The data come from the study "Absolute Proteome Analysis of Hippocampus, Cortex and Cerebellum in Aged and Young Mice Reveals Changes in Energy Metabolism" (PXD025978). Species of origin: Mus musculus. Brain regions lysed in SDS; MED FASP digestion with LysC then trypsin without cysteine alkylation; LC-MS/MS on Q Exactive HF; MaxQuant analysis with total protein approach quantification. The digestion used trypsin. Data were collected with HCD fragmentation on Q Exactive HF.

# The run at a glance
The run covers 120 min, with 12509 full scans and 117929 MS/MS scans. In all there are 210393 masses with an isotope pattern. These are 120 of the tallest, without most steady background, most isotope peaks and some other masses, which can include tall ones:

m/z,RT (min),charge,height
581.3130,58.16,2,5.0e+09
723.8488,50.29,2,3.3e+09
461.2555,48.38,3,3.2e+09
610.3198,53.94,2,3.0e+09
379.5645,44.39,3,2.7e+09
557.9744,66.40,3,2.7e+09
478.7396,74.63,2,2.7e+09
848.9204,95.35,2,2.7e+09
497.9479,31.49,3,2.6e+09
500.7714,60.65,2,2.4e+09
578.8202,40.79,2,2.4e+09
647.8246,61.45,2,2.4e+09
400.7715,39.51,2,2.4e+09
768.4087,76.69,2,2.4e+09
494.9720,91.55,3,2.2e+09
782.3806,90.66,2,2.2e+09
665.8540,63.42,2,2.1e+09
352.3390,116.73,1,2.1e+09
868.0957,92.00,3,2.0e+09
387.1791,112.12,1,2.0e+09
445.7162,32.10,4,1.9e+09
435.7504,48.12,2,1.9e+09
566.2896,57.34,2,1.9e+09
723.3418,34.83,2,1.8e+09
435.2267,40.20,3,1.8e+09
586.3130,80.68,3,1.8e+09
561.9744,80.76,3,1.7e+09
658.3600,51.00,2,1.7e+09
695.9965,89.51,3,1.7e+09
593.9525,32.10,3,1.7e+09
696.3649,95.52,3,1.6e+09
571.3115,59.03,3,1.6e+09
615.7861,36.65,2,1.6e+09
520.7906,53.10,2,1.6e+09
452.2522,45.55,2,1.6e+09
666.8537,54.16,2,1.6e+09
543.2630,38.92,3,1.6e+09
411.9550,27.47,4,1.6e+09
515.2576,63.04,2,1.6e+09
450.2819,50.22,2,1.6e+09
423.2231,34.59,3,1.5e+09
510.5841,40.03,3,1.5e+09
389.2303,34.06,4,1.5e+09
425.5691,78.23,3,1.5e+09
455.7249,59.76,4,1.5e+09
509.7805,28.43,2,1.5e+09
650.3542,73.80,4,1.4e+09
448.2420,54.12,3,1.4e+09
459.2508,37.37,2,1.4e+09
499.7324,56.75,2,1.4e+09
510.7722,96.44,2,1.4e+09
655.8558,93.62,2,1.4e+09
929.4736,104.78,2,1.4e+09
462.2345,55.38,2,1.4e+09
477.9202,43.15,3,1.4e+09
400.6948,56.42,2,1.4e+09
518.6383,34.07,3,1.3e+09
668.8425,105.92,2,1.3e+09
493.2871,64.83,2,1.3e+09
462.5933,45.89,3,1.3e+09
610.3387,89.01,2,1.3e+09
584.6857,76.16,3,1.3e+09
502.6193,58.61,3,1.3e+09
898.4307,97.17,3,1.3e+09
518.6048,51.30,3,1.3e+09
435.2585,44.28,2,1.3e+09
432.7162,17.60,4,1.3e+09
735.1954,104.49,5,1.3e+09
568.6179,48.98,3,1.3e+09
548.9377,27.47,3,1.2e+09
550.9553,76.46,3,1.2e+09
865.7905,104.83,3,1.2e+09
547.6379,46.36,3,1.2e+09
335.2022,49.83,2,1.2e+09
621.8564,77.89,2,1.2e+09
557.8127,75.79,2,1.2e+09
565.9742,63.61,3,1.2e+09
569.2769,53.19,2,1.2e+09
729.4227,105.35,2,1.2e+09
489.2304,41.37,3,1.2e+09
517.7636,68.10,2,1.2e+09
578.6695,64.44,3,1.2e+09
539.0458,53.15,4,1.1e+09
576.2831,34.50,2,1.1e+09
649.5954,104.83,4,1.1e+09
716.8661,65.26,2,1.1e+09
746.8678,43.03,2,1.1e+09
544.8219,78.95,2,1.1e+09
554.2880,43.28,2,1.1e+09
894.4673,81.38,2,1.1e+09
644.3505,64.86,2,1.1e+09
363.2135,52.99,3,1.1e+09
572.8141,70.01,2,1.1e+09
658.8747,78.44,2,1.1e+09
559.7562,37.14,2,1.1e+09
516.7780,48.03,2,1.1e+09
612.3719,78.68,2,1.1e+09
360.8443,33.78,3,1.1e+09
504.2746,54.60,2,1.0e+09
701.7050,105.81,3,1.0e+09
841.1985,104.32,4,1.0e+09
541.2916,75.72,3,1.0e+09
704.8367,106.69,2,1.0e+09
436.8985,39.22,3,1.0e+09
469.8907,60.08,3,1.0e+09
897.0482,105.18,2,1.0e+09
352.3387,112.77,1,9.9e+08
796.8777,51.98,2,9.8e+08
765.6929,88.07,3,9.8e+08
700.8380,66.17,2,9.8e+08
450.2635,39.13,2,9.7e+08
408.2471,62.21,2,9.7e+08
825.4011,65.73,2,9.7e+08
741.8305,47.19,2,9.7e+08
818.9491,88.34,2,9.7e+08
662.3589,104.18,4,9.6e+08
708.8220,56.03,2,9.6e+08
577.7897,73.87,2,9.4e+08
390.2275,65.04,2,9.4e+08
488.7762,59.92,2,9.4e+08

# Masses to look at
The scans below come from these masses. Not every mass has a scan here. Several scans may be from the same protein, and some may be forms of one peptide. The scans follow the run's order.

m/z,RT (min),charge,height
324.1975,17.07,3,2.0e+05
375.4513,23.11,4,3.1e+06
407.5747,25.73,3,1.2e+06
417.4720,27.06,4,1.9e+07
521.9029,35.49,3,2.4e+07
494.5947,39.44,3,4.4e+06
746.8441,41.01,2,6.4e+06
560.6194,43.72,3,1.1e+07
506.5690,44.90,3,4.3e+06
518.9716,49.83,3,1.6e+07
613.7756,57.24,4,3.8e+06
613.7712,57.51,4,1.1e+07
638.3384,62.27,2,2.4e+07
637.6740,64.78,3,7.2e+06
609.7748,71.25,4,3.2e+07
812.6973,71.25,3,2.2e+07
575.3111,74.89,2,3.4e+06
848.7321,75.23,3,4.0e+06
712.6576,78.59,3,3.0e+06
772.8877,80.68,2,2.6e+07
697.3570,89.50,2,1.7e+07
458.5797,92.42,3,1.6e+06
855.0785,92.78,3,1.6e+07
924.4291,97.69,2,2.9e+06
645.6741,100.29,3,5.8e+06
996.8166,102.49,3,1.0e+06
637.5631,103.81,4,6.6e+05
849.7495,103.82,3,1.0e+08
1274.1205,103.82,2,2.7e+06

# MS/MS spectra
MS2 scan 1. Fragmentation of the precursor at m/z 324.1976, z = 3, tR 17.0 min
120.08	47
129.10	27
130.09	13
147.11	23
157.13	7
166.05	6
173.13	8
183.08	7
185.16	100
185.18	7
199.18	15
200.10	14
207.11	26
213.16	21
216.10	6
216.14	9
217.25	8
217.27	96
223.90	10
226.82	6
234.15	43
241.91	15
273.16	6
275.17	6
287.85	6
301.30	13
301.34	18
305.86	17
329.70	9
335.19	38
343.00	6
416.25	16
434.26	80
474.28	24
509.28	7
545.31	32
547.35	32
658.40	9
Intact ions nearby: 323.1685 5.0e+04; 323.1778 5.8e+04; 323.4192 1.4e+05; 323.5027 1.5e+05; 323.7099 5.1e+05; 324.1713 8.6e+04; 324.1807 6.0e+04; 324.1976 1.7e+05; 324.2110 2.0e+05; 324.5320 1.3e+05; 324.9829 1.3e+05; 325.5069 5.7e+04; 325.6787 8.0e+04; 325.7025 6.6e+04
Proposed sequence: AQILAGGRGK
Certainty: secure
From: Succinate--CoA ligase [GDP-forming] subunit beta, mitochondrial (Suclg2, Q9Z2I8)
Fragment matches: 129.10: y1-H2O, 130.09: y1-NH3, 147.11: y1, 183.08: b2-NH3, 200.10: b2, 273.16: y6(2+), 329.70: y7(2+), 474.28: y5, 545.31: y6, 658.40: y7

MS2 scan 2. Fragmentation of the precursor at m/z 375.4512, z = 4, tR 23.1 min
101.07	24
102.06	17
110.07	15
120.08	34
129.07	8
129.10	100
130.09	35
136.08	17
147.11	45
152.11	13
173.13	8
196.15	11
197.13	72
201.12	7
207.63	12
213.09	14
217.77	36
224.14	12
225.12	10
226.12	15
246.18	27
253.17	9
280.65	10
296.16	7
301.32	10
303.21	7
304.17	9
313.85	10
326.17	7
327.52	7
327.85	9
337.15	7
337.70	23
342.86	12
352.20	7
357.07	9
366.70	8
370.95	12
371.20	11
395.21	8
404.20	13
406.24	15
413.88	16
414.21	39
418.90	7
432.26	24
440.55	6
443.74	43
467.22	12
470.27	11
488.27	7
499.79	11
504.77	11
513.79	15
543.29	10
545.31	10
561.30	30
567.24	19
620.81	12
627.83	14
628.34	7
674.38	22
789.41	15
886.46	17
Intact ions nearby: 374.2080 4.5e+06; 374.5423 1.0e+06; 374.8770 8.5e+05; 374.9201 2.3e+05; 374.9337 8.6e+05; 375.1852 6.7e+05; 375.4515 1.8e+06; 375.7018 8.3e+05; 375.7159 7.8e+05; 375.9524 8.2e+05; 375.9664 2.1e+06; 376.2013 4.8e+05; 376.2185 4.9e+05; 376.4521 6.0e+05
Proposed sequence: QLQDKPDLEERK
Certainty: secure
From: Calcium-independent phospholipase A2-gamma (Pnpla8, Q8K1N1)
Fragment matches: 101.07: a1, 102.06: imm(E), 129.10: y1-H2O, 130.09: y1-NH3, 147.11: y1, 152.11: y2(2+), 207.63: y3-H2O(2+), 224.14: b2-H2O, 225.12: b2-NH3, 296.16: y7(3+), 303.21: y2, 337.70: y5(2+), 352.20: b3-H2O, 370.95: parent-H2O(4+), 371.20: parent-H2O(4+)+i, 395.21: y6(2+), 404.20: b7-H2O(2+), 432.26: y3, 443.74: y7(2+), 467.22: b4-H2O, 543.29: y4-H2O, 561.30: y4, 620.81: y10-NH3(2+), 674.38: y5, 789.41: y6, 886.46: y7

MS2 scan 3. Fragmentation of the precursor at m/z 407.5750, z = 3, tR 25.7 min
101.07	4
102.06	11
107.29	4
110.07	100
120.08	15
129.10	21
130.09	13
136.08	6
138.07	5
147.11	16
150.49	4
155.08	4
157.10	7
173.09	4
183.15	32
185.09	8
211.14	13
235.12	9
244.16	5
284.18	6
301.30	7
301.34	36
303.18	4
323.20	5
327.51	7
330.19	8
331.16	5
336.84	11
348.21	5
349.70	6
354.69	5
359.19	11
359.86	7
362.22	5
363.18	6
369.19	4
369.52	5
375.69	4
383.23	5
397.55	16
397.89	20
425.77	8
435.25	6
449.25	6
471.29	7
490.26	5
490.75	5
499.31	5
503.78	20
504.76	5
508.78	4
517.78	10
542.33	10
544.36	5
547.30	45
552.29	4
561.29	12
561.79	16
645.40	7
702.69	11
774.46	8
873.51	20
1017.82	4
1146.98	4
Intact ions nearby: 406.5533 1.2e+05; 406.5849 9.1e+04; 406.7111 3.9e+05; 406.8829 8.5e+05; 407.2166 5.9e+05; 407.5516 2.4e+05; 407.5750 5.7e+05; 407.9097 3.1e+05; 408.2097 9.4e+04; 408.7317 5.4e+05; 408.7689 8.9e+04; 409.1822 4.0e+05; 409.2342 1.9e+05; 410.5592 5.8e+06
Proposed sequence: HPIVETLRQK
Certainty: secure
From: Heat shock protein HSP 90-beta (Hsp90ab1, P11499)
Fragment matches: 101.07: imm(Q), 102.06: imm(E), 110.07: imm(H), 129.10: y1-H2O, 130.09: y1-NH3, 147.11: y1, 235.12: b2, 323.20: y5(2+), 330.19: b3-H2O, 348.21: b3, 542.33: y9(2+), 544.36: y4, 645.40: y5, 873.51: y7

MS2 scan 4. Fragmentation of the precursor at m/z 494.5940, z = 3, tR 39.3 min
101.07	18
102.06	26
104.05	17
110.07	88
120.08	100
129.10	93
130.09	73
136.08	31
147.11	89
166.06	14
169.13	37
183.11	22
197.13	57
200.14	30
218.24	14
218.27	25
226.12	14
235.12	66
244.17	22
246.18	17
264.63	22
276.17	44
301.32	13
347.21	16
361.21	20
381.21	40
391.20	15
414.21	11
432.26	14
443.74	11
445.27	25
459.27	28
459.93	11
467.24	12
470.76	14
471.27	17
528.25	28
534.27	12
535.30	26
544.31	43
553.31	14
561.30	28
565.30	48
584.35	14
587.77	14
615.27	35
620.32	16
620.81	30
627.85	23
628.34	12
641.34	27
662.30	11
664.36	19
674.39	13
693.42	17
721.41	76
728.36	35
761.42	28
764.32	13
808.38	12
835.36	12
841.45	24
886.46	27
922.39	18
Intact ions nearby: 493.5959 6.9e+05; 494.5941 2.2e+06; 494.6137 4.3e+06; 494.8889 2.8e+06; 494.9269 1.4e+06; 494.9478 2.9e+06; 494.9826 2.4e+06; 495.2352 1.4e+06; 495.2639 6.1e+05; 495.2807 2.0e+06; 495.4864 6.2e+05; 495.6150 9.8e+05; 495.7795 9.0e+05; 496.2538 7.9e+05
Relative to scan 2, this peptide measures about 17.02 Da lighter. Shared peaks include scan 2's y1, y3, y4, y5, y7 and y7(2+).
Proposed sequence: [Gln->pyro-Glu]-QLQDKPDLEERK
Certainty: probable
From: Calcium-independent phospholipase A2-gamma (Pnpla8, Q8K1N1)
Fragment matches: 101.07: imm(Q), 102.06: imm(E), 129.10: y1-H2O, 130.09: y1-NH3, 147.11: y1, 197.13: a2, 432.26: y3, 443.74: y7(2+), 561.30: y4, 565.30: y9(2+), 620.32: y10-H2O(2+), 620.81: y10-NH3(2+), 674.39: y5, 808.38: b7, 886.46: y7
Further peaks fit a co-eluting peptide: NLSRIHPVSTMVK/3 at m/z 494.61, with 246.18: y2, 471.27: b4, 584.35: b5, 721.41: b6, 761.42: y7

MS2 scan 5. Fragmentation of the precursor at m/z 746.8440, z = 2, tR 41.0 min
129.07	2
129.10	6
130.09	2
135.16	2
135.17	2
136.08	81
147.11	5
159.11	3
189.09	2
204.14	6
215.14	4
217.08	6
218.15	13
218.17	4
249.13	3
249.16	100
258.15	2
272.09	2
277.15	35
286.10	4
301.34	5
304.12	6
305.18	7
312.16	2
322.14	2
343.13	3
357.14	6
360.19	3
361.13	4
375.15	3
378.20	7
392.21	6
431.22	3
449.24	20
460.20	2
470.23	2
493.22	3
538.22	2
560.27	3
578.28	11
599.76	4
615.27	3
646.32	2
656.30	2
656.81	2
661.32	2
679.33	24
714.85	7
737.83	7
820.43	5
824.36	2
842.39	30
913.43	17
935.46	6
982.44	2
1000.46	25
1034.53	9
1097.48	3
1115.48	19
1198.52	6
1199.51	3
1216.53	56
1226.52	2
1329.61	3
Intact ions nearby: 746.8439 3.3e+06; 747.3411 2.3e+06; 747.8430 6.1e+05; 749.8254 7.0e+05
Proposed sequence: YLTDSAYTEGSTGK
Certainty: secure
From: Transient receptor potential cation channel subfamily V member 2 (Trpv2, Q9WTR1)
Fragment matches: 129.10: y1-H2O, 130.09: y1-NH3, 136.08: imm(Y), 147.11: y1, 189.09: internal-ST, 204.14: y2, 215.14: internal-LT, 217.08: internal-TD, 249.16: a2, 277.15: b2, 286.10: internal-TDS-H2O, 304.12: internal-TDS, 305.18: y3, 322.14: internal-SAY, 360.19: b3-H2O, 375.15: internal-TDSA, 378.20: b3, 392.21: y4, 431.22: y5-H2O, 449.24: y5, 493.22: b4, 560.27: y6-H2O, 578.28: y6, 599.76: y12-H2O(2+), 661.32: y7-H2O, 679.33: y7, 737.83: parent-H2O(2+), 842.39: y8, 913.43: y9, 982.44: y10-H2O, 1000.46: y10, 1097.48: y11-H2O, 1115.48: y11, 1198.52: y12-H2O, 1199.51: y12-NH3, 1216.53: y12, 1329.61: y13

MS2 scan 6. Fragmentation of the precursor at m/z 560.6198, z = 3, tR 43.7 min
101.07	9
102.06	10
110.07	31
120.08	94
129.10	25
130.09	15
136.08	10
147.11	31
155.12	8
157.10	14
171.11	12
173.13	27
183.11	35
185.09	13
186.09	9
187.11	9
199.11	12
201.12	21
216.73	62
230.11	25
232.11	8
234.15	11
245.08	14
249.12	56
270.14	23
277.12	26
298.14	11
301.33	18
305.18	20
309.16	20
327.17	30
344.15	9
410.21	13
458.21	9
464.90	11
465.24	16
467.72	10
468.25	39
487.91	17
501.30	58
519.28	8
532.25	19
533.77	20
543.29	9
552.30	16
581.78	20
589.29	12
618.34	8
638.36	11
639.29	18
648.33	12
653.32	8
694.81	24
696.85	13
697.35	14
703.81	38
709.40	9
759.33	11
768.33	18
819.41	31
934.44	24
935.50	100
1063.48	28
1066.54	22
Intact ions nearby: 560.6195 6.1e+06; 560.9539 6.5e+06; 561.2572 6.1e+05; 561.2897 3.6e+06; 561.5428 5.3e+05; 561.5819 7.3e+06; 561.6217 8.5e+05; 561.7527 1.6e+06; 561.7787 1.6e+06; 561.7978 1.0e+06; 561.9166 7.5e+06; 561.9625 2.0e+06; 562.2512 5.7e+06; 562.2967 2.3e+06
Proposed sequence: LSSPTQMPEAHPVSAK
Certainty: secure
From: Calcium-independent phospholipase A2-gamma (Pnpla8, Q8K1N1)
Fragment matches: 101.07: imm(Q), 102.06: imm(E), 110.07: imm(H), 129.10: y1-H2O, 130.09: y1-NH3, 147.11: y1, 173.13: a2, 183.11: b2-H2O, 201.12: b2, 270.14: b3-H2O, 298.14: internal-PEA, 305.18: y3, 309.16: internal-PTQ-H2O, 327.17: internal-PTQ, 458.21: internal-PTQM, 464.90: y13(3+), 465.24: y13(3+)+i, 468.25: y9(2+), 501.30: y5, 533.77: y10(2+), 589.29: y11-NH3(2+), 638.36: y6, 648.33: y12(2+), 696.85: y13(2+), 697.35: y13(2+)+i, 709.40: y7, 935.50: y9, 1066.54: y10

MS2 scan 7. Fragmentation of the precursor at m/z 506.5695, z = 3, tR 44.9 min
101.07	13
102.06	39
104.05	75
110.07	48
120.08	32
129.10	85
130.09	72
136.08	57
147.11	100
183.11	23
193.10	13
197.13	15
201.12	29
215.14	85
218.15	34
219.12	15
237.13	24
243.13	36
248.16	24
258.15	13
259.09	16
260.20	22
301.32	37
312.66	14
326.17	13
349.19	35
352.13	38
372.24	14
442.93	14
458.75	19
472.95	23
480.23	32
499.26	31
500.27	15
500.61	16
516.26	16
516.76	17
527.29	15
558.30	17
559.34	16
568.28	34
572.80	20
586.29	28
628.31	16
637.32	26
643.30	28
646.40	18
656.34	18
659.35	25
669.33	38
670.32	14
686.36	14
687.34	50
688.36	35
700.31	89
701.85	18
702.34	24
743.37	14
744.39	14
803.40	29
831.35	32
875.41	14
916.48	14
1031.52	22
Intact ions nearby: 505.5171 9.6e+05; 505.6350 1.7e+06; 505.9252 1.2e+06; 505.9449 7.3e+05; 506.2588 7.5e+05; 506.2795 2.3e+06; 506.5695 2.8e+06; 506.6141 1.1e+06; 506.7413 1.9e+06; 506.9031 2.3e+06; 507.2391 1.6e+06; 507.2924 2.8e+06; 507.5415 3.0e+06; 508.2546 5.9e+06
Proposed sequence: LRDNSTMGYMMAK
Certainty: secure
From: Heat shock protein HSP 90-beta (Hsp90ab1, P11499)
Fragment matches: 104.05: imm(M), 129.10: y1-H2O, 130.09: y1-NH3, 136.08: imm(Y), 147.11: y1, 201.12: y2-NH3, 218.15: y2, 349.19: y3, 352.13: internal-MGY, 480.23: y4, 499.26: b4, 558.30: a5, 568.28: b5-H2O, 586.29: b5, 659.35: a6, 669.33: b6-H2O, 670.32: b6-NH3, 687.34: b6, 700.31: y6, 831.35: y7, 875.41: b8

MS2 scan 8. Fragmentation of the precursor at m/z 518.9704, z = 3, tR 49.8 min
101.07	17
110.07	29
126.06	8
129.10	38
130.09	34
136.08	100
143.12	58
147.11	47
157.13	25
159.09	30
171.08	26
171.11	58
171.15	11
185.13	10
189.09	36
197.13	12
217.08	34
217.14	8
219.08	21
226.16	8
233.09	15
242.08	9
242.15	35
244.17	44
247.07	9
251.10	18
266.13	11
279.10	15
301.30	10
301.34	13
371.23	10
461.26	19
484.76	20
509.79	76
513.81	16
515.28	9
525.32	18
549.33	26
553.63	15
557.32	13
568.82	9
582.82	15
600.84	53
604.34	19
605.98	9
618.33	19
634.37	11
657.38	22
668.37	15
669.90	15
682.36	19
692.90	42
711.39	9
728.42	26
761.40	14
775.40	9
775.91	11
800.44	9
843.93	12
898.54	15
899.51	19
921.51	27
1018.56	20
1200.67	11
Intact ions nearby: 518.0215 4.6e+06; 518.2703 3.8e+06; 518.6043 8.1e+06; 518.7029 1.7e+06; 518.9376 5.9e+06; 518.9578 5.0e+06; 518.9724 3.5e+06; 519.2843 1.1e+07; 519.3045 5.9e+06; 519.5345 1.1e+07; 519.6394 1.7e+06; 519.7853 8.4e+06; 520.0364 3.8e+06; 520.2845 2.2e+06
Proposed sequence: VAAISTIVNRGQTPK
Certainty: secure
From: Calcium-independent phospholipase A2-gamma (Pnpla8, Q8K1N1)
Fragment matches: 101.07: imm(Q), 129.10: y1-H2O, 130.09: y1-NH3, 143.12: a2, 147.11: y1, 171.11: b2, 226.16: y2-H2O, 242.15: b3, 244.17: y2, 557.32: y10(2+), 600.84: y11(2+), 657.38: y12(2+), 692.90: y13(2+), 728.42: y14(2+), 800.44: y7, 899.51: y8, 1200.67: y11

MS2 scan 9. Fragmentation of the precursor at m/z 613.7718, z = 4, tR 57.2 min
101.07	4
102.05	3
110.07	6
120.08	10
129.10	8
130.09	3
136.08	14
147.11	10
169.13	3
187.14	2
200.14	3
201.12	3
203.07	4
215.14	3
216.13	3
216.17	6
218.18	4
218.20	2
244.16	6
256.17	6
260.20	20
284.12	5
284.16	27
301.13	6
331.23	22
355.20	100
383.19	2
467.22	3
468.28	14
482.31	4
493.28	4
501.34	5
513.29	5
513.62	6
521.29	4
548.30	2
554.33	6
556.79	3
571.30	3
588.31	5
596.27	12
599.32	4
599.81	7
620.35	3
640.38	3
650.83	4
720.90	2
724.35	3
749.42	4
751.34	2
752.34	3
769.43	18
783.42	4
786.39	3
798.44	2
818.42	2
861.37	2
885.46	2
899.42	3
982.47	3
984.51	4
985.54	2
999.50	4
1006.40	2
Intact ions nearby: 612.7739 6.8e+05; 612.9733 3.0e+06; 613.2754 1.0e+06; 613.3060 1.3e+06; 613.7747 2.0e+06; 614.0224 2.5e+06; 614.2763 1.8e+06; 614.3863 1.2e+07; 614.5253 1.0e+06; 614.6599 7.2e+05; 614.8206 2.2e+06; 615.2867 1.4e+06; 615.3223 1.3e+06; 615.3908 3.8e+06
Proposed sequence: YHTSQSGDEM[Oxidation]TSLSEYVSRMK
Certainty: probable
From: Heat shock protein HSP 90-beta (Hsp90ab1, P11499)
Fragment matches: 101.07: imm(Q), 102.05: imm(E), 110.07: imm(H), 129.10: y1-H2O, 130.09: y1-NH3, 136.08: imm(Y), 147.11: y1, 301.13: b2, 521.29: y4, 556.79: y9(2+), 620.35: y5, 650.83: y11(2+), 724.35: y12(2+), 783.42: y6, 982.47: y8-NH3, 999.50: y8

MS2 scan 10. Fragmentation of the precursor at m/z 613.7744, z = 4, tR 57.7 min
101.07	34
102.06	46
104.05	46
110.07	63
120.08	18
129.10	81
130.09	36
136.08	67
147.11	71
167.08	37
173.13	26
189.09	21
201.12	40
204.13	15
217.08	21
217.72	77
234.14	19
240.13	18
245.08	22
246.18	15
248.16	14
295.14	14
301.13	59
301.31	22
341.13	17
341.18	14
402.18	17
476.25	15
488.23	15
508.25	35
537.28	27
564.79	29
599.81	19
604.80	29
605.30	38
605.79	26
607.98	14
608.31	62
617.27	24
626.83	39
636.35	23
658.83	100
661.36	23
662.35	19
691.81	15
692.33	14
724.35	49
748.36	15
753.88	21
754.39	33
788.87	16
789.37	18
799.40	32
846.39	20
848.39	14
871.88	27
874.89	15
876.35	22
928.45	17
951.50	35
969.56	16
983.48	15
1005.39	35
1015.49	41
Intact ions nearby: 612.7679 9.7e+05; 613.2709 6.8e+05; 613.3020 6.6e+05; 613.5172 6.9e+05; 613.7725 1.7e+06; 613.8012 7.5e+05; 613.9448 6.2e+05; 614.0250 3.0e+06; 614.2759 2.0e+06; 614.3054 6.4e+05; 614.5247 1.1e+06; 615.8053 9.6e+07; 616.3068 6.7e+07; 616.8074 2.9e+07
Same precursor as scan 9. A modification may sit on another residue here, which would move the fragments between the two sites. Recurring here: scan 9's b2, y1 and y12(2+).
Proposed sequence: YHTSQSGDEMTSLSEYVSRM[Oxidation]K
Certainty: secure
From: Heat shock protein HSP 90-beta (Hsp90ab1, P11499)
Fragment matches: 101.07: imm(Q), 102.06: imm(E), 104.05: imm(M), 110.07: imm(H), 129.10: y1-H2O, 130.09: y1-NH3, 136.08: imm(Y), 147.11: y1, 173.13: internal-SL-CO, 189.09: internal-TS, 201.12: internal-SL, 217.08: internal-SE, 245.08: internal-DE, 301.13: b2, 402.18: b3, 476.25: y8-CH4SO(2+), 508.25: y8(2+), 537.28: y4, 564.79: y9(2+), 608.31: y10(2+), 617.27: b5, 626.83: y11-CH4SO(2+), 636.35: y5, 658.83: y11(2+), 724.35: y12(2+), 788.87: y13(2+), 846.39: y14(2+), 874.89: y15(2+), 876.35: b8, 928.45: y7, 951.50: y8-CH4SO, 1005.39: b9, 1015.49: y8

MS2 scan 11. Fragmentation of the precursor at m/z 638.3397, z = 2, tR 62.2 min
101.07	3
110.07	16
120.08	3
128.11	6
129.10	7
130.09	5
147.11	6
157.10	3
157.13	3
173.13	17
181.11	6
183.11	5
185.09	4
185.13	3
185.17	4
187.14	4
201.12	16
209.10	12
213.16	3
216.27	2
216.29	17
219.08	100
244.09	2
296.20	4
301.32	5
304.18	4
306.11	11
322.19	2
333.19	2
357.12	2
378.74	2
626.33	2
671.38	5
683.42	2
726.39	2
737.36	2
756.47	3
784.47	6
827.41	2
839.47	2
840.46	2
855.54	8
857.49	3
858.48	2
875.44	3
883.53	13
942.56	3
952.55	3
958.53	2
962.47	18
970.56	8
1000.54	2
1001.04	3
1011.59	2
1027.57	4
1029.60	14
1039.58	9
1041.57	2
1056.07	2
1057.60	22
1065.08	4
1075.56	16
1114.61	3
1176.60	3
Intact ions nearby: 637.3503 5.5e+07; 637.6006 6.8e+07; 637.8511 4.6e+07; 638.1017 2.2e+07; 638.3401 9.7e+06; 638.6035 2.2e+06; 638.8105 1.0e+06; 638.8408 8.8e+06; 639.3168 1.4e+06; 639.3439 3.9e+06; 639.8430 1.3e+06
Proposed sequence: VTISNRLVSSPC
Certainty: secure
From: Heat shock protein HSP 90-beta (Hsp90ab1, P11499)
Fragment matches: 157.10: internal-SP-CO, 173.13: a2, 183.11: b2-H2O, 185.09: internal-SP, 185.17: internal-LV-CO, 201.12: b2, 213.16: internal-LV, 219.08: y2, 296.20: b3-H2O, 306.11: y3, 671.38: b6, 756.47: a7, 784.47: b7, 855.54: a8, 875.44: y8, 883.53: b8, 942.56: a9, 952.55: b9-H2O, 962.47: y9, 970.56: b9, 1029.60: a10, 1039.58: b10-H2O, 1057.60: b10, 1075.56: y10, 1176.60: y11

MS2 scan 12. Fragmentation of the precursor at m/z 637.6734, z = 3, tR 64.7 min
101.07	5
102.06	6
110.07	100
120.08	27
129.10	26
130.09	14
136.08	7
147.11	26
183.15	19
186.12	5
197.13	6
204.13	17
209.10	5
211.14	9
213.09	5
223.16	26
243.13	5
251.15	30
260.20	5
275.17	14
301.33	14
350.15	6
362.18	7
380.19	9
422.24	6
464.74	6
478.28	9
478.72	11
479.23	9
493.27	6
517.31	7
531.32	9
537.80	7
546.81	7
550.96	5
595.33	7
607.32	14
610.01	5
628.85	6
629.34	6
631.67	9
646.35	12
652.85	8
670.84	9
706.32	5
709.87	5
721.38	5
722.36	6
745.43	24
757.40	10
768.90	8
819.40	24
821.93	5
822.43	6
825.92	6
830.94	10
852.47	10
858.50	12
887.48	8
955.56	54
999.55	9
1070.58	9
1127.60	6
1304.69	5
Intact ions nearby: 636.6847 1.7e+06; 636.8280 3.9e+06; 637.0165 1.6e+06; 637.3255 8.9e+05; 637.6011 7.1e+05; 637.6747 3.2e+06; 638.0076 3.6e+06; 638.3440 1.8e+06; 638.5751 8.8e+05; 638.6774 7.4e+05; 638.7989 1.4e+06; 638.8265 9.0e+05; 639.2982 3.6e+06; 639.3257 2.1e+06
Proposed sequence: HLEINPDHPIVETLRQ
Certainty: secure
From: Heat shock protein HSP 90-beta (Hsp90ab1, P11499)
Fragment matches: 101.07: imm(Q), 102.06: imm(E), 110.07: imm(H), 183.15: internal-PI-CO, 211.14: internal-PI, 213.09: internal-PD, 223.16: a2, 243.13: internal-LE, 251.15: b2, 350.15: internal-PDH, 362.18: b3-H2O, 380.19: b3, 478.28: y8(2+), 493.27: b4, 517.31: y4, 537.80: y9-H2O(2+), 546.81: y9(2+), 607.32: b5, 631.67: parent-H2O(3+), 646.35: y5, 652.85: y11(2+), 709.87: y12(2+), 745.43: y6, 819.40: b7, 821.93: y14-H2O(2+), 822.43: y14-H2O(2+)+i, 830.94: y14(2+), 858.50: y7, 887.48: y15(2+), 955.56: y8, 1304.69: y11

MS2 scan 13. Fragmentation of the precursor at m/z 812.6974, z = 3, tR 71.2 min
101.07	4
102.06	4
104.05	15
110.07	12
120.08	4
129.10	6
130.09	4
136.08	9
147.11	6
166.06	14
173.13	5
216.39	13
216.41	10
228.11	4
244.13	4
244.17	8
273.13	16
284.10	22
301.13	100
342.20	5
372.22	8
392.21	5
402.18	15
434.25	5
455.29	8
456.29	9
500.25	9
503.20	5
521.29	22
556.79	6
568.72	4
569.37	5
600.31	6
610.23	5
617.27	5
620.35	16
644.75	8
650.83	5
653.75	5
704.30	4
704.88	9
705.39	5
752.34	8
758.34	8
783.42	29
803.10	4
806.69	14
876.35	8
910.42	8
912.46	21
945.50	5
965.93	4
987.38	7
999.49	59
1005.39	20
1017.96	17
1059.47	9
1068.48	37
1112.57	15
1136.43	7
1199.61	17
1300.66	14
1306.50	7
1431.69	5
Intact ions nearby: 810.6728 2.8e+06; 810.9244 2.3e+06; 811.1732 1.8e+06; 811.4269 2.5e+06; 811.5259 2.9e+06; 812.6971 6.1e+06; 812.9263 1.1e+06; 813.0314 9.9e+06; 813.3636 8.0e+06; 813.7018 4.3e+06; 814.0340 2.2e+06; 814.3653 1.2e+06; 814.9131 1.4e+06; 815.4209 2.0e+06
Against scan 9, this peptide measures about 15.99 Da lighter. Shared peaks include scan 9's b2, y1, y4, y5, y6, y8, y9(2+) and y11(2+).
Proposed sequence: YHTSQSGDEMTSLSEYVSRMK
Certainty: secure
From: Heat shock protein HSP 90-beta (Hsp90ab1, P11499)
Fragment matches: 101.07: imm(Q), 102.06: imm(E), 104.05: imm(M), 110.07: imm(H), 129.10: y1-H2O, 130.09: y1-NH3, 136.08: imm(Y), 147.11: y1, 273.13: a2, 301.13: b2, 392.21: y6(2+), 402.18: b3, 434.25: y3, 500.25: y8(2+), 503.20: b9(2+), 521.29: y4, 556.79: y9(2+), 568.72: b10(2+), 600.31: y10(2+), 610.23: b11-H2O(2+), 617.27: b5, 620.35: y5, 650.83: y11(2+), 653.75: b12-H2O(2+), 704.30: b6, 758.34: y20(3+), 783.42: y6, 806.69: parent-H2O(3+), 876.35: b8, 910.42: y16(2+), 912.46: y7, 965.93: y17-NH3(2+), 987.38: b9-H2O, 999.49: y8, 1005.39: b9, 1017.96: y18(2+), 1059.47: y19-H2O(2+), 1068.48: y19(2+), 1112.57: y9, 1136.43: b10, 1199.61: y10, 1300.66: y11, 1306.50: b12-H2O, 1431.69: y12

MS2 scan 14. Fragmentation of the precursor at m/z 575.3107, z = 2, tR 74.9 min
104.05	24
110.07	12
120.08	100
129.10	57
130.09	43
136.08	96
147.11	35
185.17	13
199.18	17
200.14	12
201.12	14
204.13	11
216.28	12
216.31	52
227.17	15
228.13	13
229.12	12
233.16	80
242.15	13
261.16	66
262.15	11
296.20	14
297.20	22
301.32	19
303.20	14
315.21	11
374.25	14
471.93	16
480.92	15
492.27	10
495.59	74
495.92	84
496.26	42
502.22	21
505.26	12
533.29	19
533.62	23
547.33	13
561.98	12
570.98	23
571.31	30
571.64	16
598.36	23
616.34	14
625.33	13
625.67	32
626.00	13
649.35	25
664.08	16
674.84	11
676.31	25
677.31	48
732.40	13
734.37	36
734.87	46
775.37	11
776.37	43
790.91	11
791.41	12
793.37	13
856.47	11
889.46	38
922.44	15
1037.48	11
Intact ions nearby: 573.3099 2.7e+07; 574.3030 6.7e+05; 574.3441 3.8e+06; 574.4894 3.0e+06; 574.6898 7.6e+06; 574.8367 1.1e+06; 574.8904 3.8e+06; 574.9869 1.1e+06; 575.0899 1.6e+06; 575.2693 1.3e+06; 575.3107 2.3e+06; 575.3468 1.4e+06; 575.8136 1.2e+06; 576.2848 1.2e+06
Proposed sequence: FLLVGDSDVGK
Certainty: secure
From: Ras-related protein Rab-40C (Rab40c, Q8VHQ4) (or a close relative)
Fragment matches: 120.08: imm(F), 129.10: y1-H2O, 130.09: y1-NH3, 147.11: y1, 204.13: y2, 233.16: a2, 261.16: b2, 303.20: y3, 374.25: b3, 505.26: y5, 677.31: y7, 732.40: b7, 776.37: y8, 889.46: y9

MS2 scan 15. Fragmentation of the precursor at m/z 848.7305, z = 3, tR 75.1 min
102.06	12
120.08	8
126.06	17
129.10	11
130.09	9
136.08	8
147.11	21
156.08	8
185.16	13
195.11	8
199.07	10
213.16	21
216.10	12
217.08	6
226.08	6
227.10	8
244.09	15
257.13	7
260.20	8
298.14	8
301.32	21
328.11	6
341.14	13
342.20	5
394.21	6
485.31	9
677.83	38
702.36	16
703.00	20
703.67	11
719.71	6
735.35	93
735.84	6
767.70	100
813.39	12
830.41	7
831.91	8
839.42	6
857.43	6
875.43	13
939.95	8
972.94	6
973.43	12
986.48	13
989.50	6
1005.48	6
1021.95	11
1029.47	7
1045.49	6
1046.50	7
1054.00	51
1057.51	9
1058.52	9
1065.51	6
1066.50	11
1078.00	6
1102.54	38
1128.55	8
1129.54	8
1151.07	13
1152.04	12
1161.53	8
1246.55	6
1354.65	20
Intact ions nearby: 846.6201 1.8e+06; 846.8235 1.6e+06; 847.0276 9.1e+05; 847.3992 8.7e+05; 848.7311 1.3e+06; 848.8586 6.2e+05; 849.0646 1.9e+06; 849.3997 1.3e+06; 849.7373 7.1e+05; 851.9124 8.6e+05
Proposed sequence: NEPPPMESPFQGEDRNFSPQIK
Certainty: probable
From: Transient receptor potential cation channel subfamily V member 2 (Trpv2, Q9WTR1)
Fragment matches: 102.06: imm(E), 120.08: imm(F), 129.10: y1-H2O, 130.09: y1-NH3, 147.11: y1, 216.10: a2, 226.08: b2-H2O, 244.09: b2, 260.20: y2, 341.14: b3, 485.31: y4, 735.35: y19(3+), 767.70: y20(3+), 831.91: y14(2+), 875.43: y15(2+), 939.95: y16(2+), 1005.48: y17(2+), 1021.95: b18-NH3(2+), 1045.49: y18-NH3(2+), 1054.00: y18(2+), 1102.54: y19(2+), 1151.07: y20(2+)

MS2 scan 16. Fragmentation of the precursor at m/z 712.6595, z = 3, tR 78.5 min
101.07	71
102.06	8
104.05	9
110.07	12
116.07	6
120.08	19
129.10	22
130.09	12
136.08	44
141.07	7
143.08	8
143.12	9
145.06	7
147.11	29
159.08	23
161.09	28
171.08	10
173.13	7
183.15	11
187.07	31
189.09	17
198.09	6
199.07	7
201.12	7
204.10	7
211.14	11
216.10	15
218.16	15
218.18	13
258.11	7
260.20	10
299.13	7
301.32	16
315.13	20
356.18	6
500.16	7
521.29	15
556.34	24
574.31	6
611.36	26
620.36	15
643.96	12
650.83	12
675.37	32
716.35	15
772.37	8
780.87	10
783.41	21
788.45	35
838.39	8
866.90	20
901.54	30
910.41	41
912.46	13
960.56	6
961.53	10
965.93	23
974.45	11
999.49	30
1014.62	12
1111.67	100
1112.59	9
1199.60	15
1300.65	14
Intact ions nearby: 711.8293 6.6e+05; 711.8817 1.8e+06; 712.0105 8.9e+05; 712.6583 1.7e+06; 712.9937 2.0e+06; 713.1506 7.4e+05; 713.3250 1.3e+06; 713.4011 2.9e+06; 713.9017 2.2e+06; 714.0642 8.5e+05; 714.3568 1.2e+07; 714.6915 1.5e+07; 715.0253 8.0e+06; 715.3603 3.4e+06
Compared with scan 13, this peptide measures about 300.11 Da lighter. Shared peaks include scan 13's y6, y7, y8, y9, y10, y11, y11(2+) and y16(2+).
Proposed sequence: TSQSGDEMTSLSEYVSRMK
Certainty: secure
From: Heat shock protein HSP 90-beta (Hsp90ab1, P11499)
Fragment matches: 101.07: imm(Q), 102.06: imm(E), 104.05: imm(M), 129.10: y1-H2O, 130.09: y1-NH3, 136.08: imm(Y), 147.11: y1, 161.09: a2, 171.08: b2-H2O, 189.09: b2, 299.13: b3-H2O, 521.29: y4, 620.36: y5, 650.83: y11(2+), 716.35: y12(2+), 772.37: y13-NH3(2+), 780.87: y13(2+), 783.41: y6, 838.39: y14(2+), 866.90: y15(2+), 910.41: y16(2+), 912.46: y7, 965.93: y17-NH3(2+), 974.45: y17(2+), 999.49: y8, 1112.59: y9, 1199.60: y10, 1300.65: y11

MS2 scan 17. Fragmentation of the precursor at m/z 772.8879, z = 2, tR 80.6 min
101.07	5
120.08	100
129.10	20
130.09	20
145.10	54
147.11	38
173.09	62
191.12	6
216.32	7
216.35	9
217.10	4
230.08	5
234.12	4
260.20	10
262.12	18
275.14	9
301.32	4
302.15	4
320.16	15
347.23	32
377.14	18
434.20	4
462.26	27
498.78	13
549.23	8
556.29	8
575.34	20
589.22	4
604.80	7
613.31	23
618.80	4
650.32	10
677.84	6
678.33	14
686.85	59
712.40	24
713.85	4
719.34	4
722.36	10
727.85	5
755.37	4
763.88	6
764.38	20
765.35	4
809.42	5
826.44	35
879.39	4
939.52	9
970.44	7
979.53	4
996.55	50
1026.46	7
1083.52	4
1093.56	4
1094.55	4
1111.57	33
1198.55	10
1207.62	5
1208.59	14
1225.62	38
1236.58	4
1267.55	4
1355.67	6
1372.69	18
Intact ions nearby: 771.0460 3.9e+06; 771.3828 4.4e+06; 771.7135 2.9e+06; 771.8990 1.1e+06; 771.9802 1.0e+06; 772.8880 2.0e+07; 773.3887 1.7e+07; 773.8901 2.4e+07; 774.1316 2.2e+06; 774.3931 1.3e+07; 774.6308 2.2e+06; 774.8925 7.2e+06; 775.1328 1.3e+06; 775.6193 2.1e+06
Proposed sequence: KLQM[Oxidation]TYQCWSLK
Certainty: uncertain
From: RIKEN cDNA 4930402F06 gene (4930402F06Rik, A2AUQ8), if the peptide is right
Fragment matches: 101.07: imm(Q), 129.10: y1-H2O, 130.09: y1-NH3, 147.11: y1, 260.20: y2, 347.23: y3, 763.88: parent-H2O(2+), 764.38: y6, 1198.55: b9, 1267.55: b10-H2O

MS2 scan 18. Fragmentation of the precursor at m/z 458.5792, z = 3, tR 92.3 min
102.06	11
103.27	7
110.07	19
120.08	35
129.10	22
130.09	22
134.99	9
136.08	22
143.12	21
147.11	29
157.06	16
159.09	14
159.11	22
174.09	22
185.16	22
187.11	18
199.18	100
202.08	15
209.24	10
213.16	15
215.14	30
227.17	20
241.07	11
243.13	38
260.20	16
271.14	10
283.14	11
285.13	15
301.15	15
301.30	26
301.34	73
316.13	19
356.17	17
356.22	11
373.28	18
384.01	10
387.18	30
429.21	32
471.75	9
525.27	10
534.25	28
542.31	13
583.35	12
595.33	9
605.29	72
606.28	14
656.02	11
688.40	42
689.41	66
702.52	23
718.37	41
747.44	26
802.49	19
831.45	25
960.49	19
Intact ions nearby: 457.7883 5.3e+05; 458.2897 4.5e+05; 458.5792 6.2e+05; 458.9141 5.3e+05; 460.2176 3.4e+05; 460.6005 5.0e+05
Proposed sequence: NSVLEIIAFHCK
Certainty: secure
From: Transient receptor potential cation channel subfamily V member 2 (Trpv2, Q9WTR1)
Fragment matches: 102.06: imm(E), 110.07: imm(H), 120.08: imm(F), 129.10: y1-H2O, 130.09: y1-NH3, 147.11: y1, 174.09: a2, 202.08: b2, 283.14: b3-H2O, 301.15: b3, 356.17: internal-AFH, 356.22: internal-LEI, 387.18: y3, 471.75: y8-H2O(2+), 525.27: b5-H2O, 534.25: y4, 605.29: y5, 718.37: y6, 831.45: y7, 960.49: y8

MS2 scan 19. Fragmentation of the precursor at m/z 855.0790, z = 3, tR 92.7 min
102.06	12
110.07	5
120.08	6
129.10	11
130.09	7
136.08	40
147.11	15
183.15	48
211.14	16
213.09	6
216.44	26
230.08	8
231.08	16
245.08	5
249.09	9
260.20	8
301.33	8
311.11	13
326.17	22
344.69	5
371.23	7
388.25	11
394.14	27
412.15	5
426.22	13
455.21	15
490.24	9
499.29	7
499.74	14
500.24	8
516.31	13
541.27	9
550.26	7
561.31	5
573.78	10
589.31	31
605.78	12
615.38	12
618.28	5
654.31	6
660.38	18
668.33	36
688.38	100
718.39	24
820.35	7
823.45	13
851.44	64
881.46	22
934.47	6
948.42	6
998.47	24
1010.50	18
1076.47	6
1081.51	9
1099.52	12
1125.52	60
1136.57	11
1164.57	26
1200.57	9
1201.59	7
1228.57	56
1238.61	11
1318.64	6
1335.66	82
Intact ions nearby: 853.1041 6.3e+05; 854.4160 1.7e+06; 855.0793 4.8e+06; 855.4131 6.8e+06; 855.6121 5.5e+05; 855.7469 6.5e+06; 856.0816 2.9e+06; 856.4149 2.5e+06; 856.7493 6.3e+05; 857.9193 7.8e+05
Proposed sequence: RGFEVVYM[Oxidation]TEPIDEYCVQQLK
Certainty: secure
From: Heat shock protein HSP 90-beta (Hsp90ab1, P11499)
Fragment matches: 102.06: imm(E), 120.08: imm(F), 129.10: y1-H2O, 130.09: y1-NH3, 136.08: imm(Y), 147.11: y1, 183.15: internal-PI-CO, 211.14: internal-PI, 245.08: internal-DE, 249.09: internal-M[Oxidation]T, 260.20: y2, 311.11: internal-YM[Oxidation], 326.17: internal-PID, 344.69: b6(2+), 371.23: y3-NH3, 388.25: y3, 394.14: internal-YM[Oxidation]T-H2O, 412.15: internal-YM[Oxidation]T, 426.22: b7(2+), 455.21: internal-EPID, 490.24: b4, 499.29: y4-NH3, 499.74: b8(2+), 516.31: y4, 550.26: b9(2+), 561.31: a5, 589.31: b5, 605.78: b10-H2O(2+), 615.38: y5, 618.28: internal-PIDEY, 654.31: b11-H2O(2+), 660.38: a6, 668.33: y11(2+), 688.38: b6, 718.39: y6, 823.45: a7, 851.44: b7, 881.46: y7, 934.47: b8-CH4SO, 998.47: b8, 1010.50: y8, 1081.51: b9-H2O, 1099.52: b9, 1125.52: y9, 1164.57: b10-CH4SO, 1200.57: a10, 1228.57: b10, 1238.61: y10, 1318.64: y11-NH3, 1335.66: y11

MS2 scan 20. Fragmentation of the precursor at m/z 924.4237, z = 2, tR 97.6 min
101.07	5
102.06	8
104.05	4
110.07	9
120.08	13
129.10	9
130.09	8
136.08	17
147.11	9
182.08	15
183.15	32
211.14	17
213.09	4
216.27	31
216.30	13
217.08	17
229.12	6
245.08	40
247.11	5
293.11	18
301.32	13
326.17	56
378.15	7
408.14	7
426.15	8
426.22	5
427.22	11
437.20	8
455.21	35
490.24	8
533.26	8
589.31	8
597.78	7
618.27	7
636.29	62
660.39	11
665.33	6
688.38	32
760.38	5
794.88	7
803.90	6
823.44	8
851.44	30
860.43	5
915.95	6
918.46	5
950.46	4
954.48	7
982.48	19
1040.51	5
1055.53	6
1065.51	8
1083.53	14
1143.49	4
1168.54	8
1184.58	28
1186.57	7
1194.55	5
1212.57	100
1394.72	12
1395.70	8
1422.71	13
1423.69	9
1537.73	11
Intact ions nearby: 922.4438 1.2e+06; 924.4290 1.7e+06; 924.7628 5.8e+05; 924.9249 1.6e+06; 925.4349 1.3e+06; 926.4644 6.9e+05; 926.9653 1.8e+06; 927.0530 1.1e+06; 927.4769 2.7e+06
Against scan 19, the neutral mass is about 715.38 Da lighter. The peaks in common include scan 19's b4, b5, b6, b7 and b7(2+).
Proposed sequence: RGFEVVYMTEPIDEY
Certainty: probable
From: Heat shock protein HSP 90-beta (Hsp90ab1, P11499)
Fragment matches: 102.06: imm(E), 104.05: imm(M), 120.08: imm(F), 136.08: imm(Y), 182.08: y1, 183.15: internal-PI-CO, 211.14: internal-PI, 217.08: internal-DE-CO, 229.12: internal-EV, 245.08: internal-DE, 293.11: y2-H2O, 326.17: internal-PID, 408.14: y3-H2O, 426.15: y3, 426.22: b7(2+), 455.21: internal-EPID, 490.24: b4, 533.26: b9-H2O(2+), 589.31: b5, 597.78: b10-H2O(2+), 618.27: y5-H2O, 636.29: y5, 688.38: b6, 851.44: b7, 954.48: a8, 982.48: b8, 1065.51: b9-H2O, 1083.53: b9, 1184.58: a10, 1194.55: b10-H2O, 1212.57: b10, 1422.71: b12, 1537.73: b13

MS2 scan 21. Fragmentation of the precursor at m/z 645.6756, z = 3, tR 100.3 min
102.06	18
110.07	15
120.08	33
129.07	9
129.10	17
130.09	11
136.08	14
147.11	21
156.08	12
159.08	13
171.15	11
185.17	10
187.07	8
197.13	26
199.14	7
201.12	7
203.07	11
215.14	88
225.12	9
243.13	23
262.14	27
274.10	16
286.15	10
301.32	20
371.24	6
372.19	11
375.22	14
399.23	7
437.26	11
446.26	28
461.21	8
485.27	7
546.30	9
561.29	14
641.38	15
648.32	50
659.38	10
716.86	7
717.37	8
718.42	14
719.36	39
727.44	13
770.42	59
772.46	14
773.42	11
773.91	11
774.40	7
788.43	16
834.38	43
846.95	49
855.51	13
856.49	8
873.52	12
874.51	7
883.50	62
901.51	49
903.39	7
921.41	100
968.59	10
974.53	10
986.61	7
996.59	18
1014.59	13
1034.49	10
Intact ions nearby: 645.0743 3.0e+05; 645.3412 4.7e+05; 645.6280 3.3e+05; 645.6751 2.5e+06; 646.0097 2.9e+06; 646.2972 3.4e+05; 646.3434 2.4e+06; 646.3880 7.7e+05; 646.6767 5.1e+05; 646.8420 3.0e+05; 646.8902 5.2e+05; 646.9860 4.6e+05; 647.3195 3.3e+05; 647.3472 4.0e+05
Proposed sequence: EIFLRELISN[Deamidated]ASDALDK
Certainty: secure
From: Heat shock protein HSP 90-beta (Hsp90ab1, P11499) (or a close relative)
Fragment matches: 102.06: a1, 120.08: imm(F), 129.10: y1-H2O, 130.09: y1-NH3, 147.11: y1, 159.08: internal-AS, 187.07: internal-N[Deamidated]A, 201.12: internal-IS, 203.07: internal-SN[Deamidated], 215.14: a2, 225.12: b2-H2O, 243.13: b2, 262.14: y2, 274.10: internal-SN[Deamidated]A, 286.15: internal-RE, 372.19: b3-H2O, 375.22: y3, 399.23: internal-LRE, 446.26: y4, 461.21: y9(2+), 485.27: b4-H2O, 546.30: internal-FLRE, 561.29: y5, 641.38: b5-H2O, 648.32: y6, 659.38: b5, 716.86: y13(2+), 717.37: y13(2+)+i, 719.36: y7, 770.42: b6-H2O, 773.42: y14(2+), 788.43: b6, 834.38: y8, 846.95: y15(2+), 873.52: a7, 883.50: b7-H2O, 901.51: b7, 903.39: y9-H2O, 921.41: y9, 986.61: a8, 996.59: b8-H2O, 1014.59: b8, 1034.49: y10

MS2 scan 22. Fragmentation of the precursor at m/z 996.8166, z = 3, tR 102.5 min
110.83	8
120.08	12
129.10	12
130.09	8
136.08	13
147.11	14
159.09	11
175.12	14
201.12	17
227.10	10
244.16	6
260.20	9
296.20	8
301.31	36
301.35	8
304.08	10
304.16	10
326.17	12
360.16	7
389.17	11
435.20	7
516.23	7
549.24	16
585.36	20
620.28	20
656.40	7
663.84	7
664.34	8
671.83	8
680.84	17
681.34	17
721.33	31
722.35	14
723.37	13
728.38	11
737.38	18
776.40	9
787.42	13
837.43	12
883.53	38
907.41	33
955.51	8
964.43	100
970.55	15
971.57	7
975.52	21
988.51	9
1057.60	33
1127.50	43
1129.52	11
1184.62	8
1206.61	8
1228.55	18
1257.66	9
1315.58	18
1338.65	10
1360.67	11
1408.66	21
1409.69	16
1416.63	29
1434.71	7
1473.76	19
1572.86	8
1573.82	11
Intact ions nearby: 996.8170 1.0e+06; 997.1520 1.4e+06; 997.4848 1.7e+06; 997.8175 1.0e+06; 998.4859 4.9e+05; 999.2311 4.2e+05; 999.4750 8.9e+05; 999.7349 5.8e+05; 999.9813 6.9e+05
Against scan 11, the neutral mass is about 1712.76 Da heavier. Recurring here: scan 11's b2, b8 and b10.
Proposed sequence: VTISNRLVSSPCCIVTSTYGWTANMER
Certainty: secure
From: Heat shock protein HSP 90-beta (Hsp90ab1, P11499)
Fragment matches: 136.08: imm(Y), 159.09: imm(W), 175.12: y1, 201.12: b2, 296.20: b3-H2O, 304.08: internal-PCC, 304.16: y2, 435.20: y3, 516.23: internal-PCCIV, 549.24: y4, 620.28: y5, 671.83: b13-H2O(2+), 680.84: b13(2+), 681.34: b13(2+)+i, 721.33: y6, 728.38: b14-H2O(2+), 737.38: b14(2+), 837.43: b16(2+), 883.53: b8, 907.41: y7, 964.43: y8, 1057.60: b10, 1127.50: y9, 1228.55: y10, 1257.66: b12, 1315.58: y11, 1360.67: b13, 1416.63: y12, 1473.76: b14

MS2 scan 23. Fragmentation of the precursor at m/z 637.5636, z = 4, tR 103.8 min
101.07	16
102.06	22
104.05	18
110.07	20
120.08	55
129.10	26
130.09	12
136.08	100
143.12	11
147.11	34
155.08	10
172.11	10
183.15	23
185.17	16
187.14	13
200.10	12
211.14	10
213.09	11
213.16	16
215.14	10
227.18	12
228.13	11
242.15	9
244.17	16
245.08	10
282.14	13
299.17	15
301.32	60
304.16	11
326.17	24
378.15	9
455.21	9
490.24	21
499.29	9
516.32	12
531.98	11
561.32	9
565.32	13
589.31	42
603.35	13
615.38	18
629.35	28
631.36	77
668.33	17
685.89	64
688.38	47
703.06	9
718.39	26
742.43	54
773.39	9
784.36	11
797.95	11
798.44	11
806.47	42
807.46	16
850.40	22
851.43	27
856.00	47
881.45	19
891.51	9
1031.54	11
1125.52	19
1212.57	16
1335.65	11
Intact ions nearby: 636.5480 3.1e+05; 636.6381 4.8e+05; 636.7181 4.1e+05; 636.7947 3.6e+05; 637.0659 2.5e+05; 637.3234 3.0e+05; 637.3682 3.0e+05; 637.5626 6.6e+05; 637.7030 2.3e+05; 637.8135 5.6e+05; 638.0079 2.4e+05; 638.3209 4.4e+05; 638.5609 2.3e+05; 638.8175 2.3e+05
Against scan 19, the neutral mass is about 15.99 Da lighter. The peaks in common include that scan's y1, y4, y5, y6, y7, y9, y11 and y11(2+). Shifted by that mass: that scan's b10 to 1212.57.
Proposed sequence: RGFEVVYMTEPIDEYCVQQLK
Certainty: secure
From: Heat shock protein HSP 90-beta (Hsp90ab1, P11499)
Fragment matches: 101.07: imm(Q), 102.06: imm(E), 104.05: imm(M), 120.08: imm(F), 129.10: y1-H2O, 130.09: y1-NH3, 136.08: imm(Y), 147.11: y1, 326.17: internal-PID, 455.21: internal-EPID, 490.24: b4, 499.29: y4-NH3, 516.32: y4, 589.31: b5, 615.38: y5, 668.33: y11(2+), 688.38: b6, 718.39: y6, 851.43: b7, 881.45: y7, 1125.52: y9, 1212.57: b10, 1335.65: y11

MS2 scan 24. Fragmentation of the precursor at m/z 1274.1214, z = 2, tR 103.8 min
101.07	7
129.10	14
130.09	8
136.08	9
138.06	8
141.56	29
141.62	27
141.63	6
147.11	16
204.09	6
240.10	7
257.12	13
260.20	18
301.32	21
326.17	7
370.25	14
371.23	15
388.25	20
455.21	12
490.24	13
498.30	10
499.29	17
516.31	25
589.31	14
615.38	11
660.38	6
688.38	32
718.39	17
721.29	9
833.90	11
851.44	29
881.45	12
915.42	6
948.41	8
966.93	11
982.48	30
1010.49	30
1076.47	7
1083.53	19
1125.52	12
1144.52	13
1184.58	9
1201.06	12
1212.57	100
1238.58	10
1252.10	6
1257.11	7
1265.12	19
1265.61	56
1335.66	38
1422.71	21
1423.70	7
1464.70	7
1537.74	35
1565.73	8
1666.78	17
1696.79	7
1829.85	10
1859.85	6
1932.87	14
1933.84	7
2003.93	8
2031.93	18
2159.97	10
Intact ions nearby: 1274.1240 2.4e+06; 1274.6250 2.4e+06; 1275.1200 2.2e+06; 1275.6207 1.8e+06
The same neutral mass as scan 23, in a different charge state and at about the same time. The peaks in common include that scan's b10, y1, y4, y5, y6, y7, y9 and y11.
Proposed sequence: RGFEVVYMTEPIDEYCVQQLK
Certainty: secure
From: Heat shock protein HSP 90-beta (Hsp90ab1, P11499)
Fragment matches: 101.07: imm(Q), 129.10: y1-H2O, 130.09: y1-NH3, 136.08: imm(Y), 147.11: y1, 257.12: internal-QQ, 260.20: y2, 326.17: internal-PID, 371.23: y3-NH3, 388.25: y3, 455.21: internal-EPID, 490.24: b4, 498.30: y4-H2O, 499.29: y4-NH3, 516.31: y4, 589.31: b5, 615.38: y5, 660.38: a6, 688.38: b6, 718.39: y6, 721.29: internal-PIDEYC, 833.90: b14(2+), 851.44: b7, 881.45: y7, 915.42: b15(2+), 966.93: b16(2+), 982.48: b8, 1010.49: y8, 1083.53: b9, 1125.52: y9, 1144.52: b19(2+), 1184.58: a10, 1201.06: b20(2+), 1212.57: b10, 1265.12: parent-H2O(2+), 1265.61: parent-NH3(2+), 1335.66: y11, 1422.71: b12, 1464.70: y12, 1537.74: b13, 1565.73: y13, 1666.78: b14, 1696.79: y14, 1829.85: b15, 1859.85: y15, 1932.87: b16, 2003.93: a17, 2031.93: b17, 2159.97: b18

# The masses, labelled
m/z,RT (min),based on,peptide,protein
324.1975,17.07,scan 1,AQILAGGRGK,Suclg2
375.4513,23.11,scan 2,QLQDKPDLEERK,Pnpla8
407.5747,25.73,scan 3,HPIVETLRQK,Hsp90ab1
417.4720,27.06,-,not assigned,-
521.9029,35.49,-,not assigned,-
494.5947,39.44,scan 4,[Gln->pyro-Glu]-QLQDKPDLEERK,Pnpla8
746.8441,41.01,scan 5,YLTDSAYTEGSTGK,Trpv2
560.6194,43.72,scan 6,LSSPTQMPEAHPVSAK,Pnpla8
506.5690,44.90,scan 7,LRDNSTMGYMMAK,Hsp90ab1
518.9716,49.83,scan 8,VAAISTIVNRGQTPK,Pnpla8
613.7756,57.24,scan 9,YHTSQSGDEM[Oxidation]TSLSEYVSRMK,Hsp90ab1
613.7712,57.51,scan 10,YHTSQSGDEMTSLSEYVSRM[Oxidation]K,Hsp90ab1
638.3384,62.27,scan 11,VTISNRLVSSPC,Hsp90ab1
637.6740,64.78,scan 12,HLEINPDHPIVETLRQ,Hsp90ab1
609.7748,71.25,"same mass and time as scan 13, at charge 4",YHTSQSGDEMTSLSEYVSRMK,Hsp90ab1
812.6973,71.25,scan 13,YHTSQSGDEMTSLSEYVSRMK,Hsp90ab1
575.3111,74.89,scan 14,FLLVGDSDVGK,Rab40c (or a close relative)
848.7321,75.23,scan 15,NEPPPMESPFQGEDRNFSPQIK,Trpv2
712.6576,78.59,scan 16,TSQSGDEMTSLSEYVSRMK,Hsp90ab1
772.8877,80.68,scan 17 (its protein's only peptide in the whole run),KLQM[Oxidation]TYQCWSLK (only a guess),"RIKEN cDNA 4930402F06 gene (A2AUQ8), if the peptide is right (rests on one peptide)"
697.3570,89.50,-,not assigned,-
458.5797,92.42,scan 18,NSVLEIIAFHCK,Trpv2
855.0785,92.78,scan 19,RGFEVVYM[Oxidation]TEPIDEYCVQQLK,Hsp90ab1
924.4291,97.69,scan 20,RGFEVVYMTEPIDEY,Hsp90ab1
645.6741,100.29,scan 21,EIFLRELISN[Deamidated]ASDALDK,Hsp90ab1 (or a close relative)
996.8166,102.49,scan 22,VTISNRLVSSPCCIVTSTYGWTANMER,Hsp90ab1
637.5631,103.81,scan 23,RGFEVVYMTEPIDEYCVQQLK,Hsp90ab1
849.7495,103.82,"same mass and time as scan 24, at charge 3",RGFEVVYMTEPIDEYCVQQLK,Hsp90ab1
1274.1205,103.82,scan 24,RGFEVVYMTEPIDEYCVQQLK,Hsp90ab1

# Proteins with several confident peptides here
- Scans 2, 4, 6 and 8: 3 peptides of Calcium-independent phospholipase A2-gamma (Pnpla8, Q8K1N1). These scans cover residues 227-238, 263-278 and 556-570 of its 776 residues.
- Scans 3, 7, 9, 10, 11, 12, 13, 16, 19, 20, 21, 22, 23 and 24: 10 peptides of Heat shock protein HSP 90-beta (Hsp90ab1, P11499). These scans cover residues 37-53, 457-477, 506-526, 578-604, 611-623 and 625-641 of its 724 residues. 1 of the peptides could also come from a close relative.
- Scans 5, 15 and 18: 3 peptides of Transient receptor potential cation channel subfamily V member 2 (Trpv2, Q9WTR1). These scans cover residues 30-51, 100-113 and 349-360 of its 756 residues.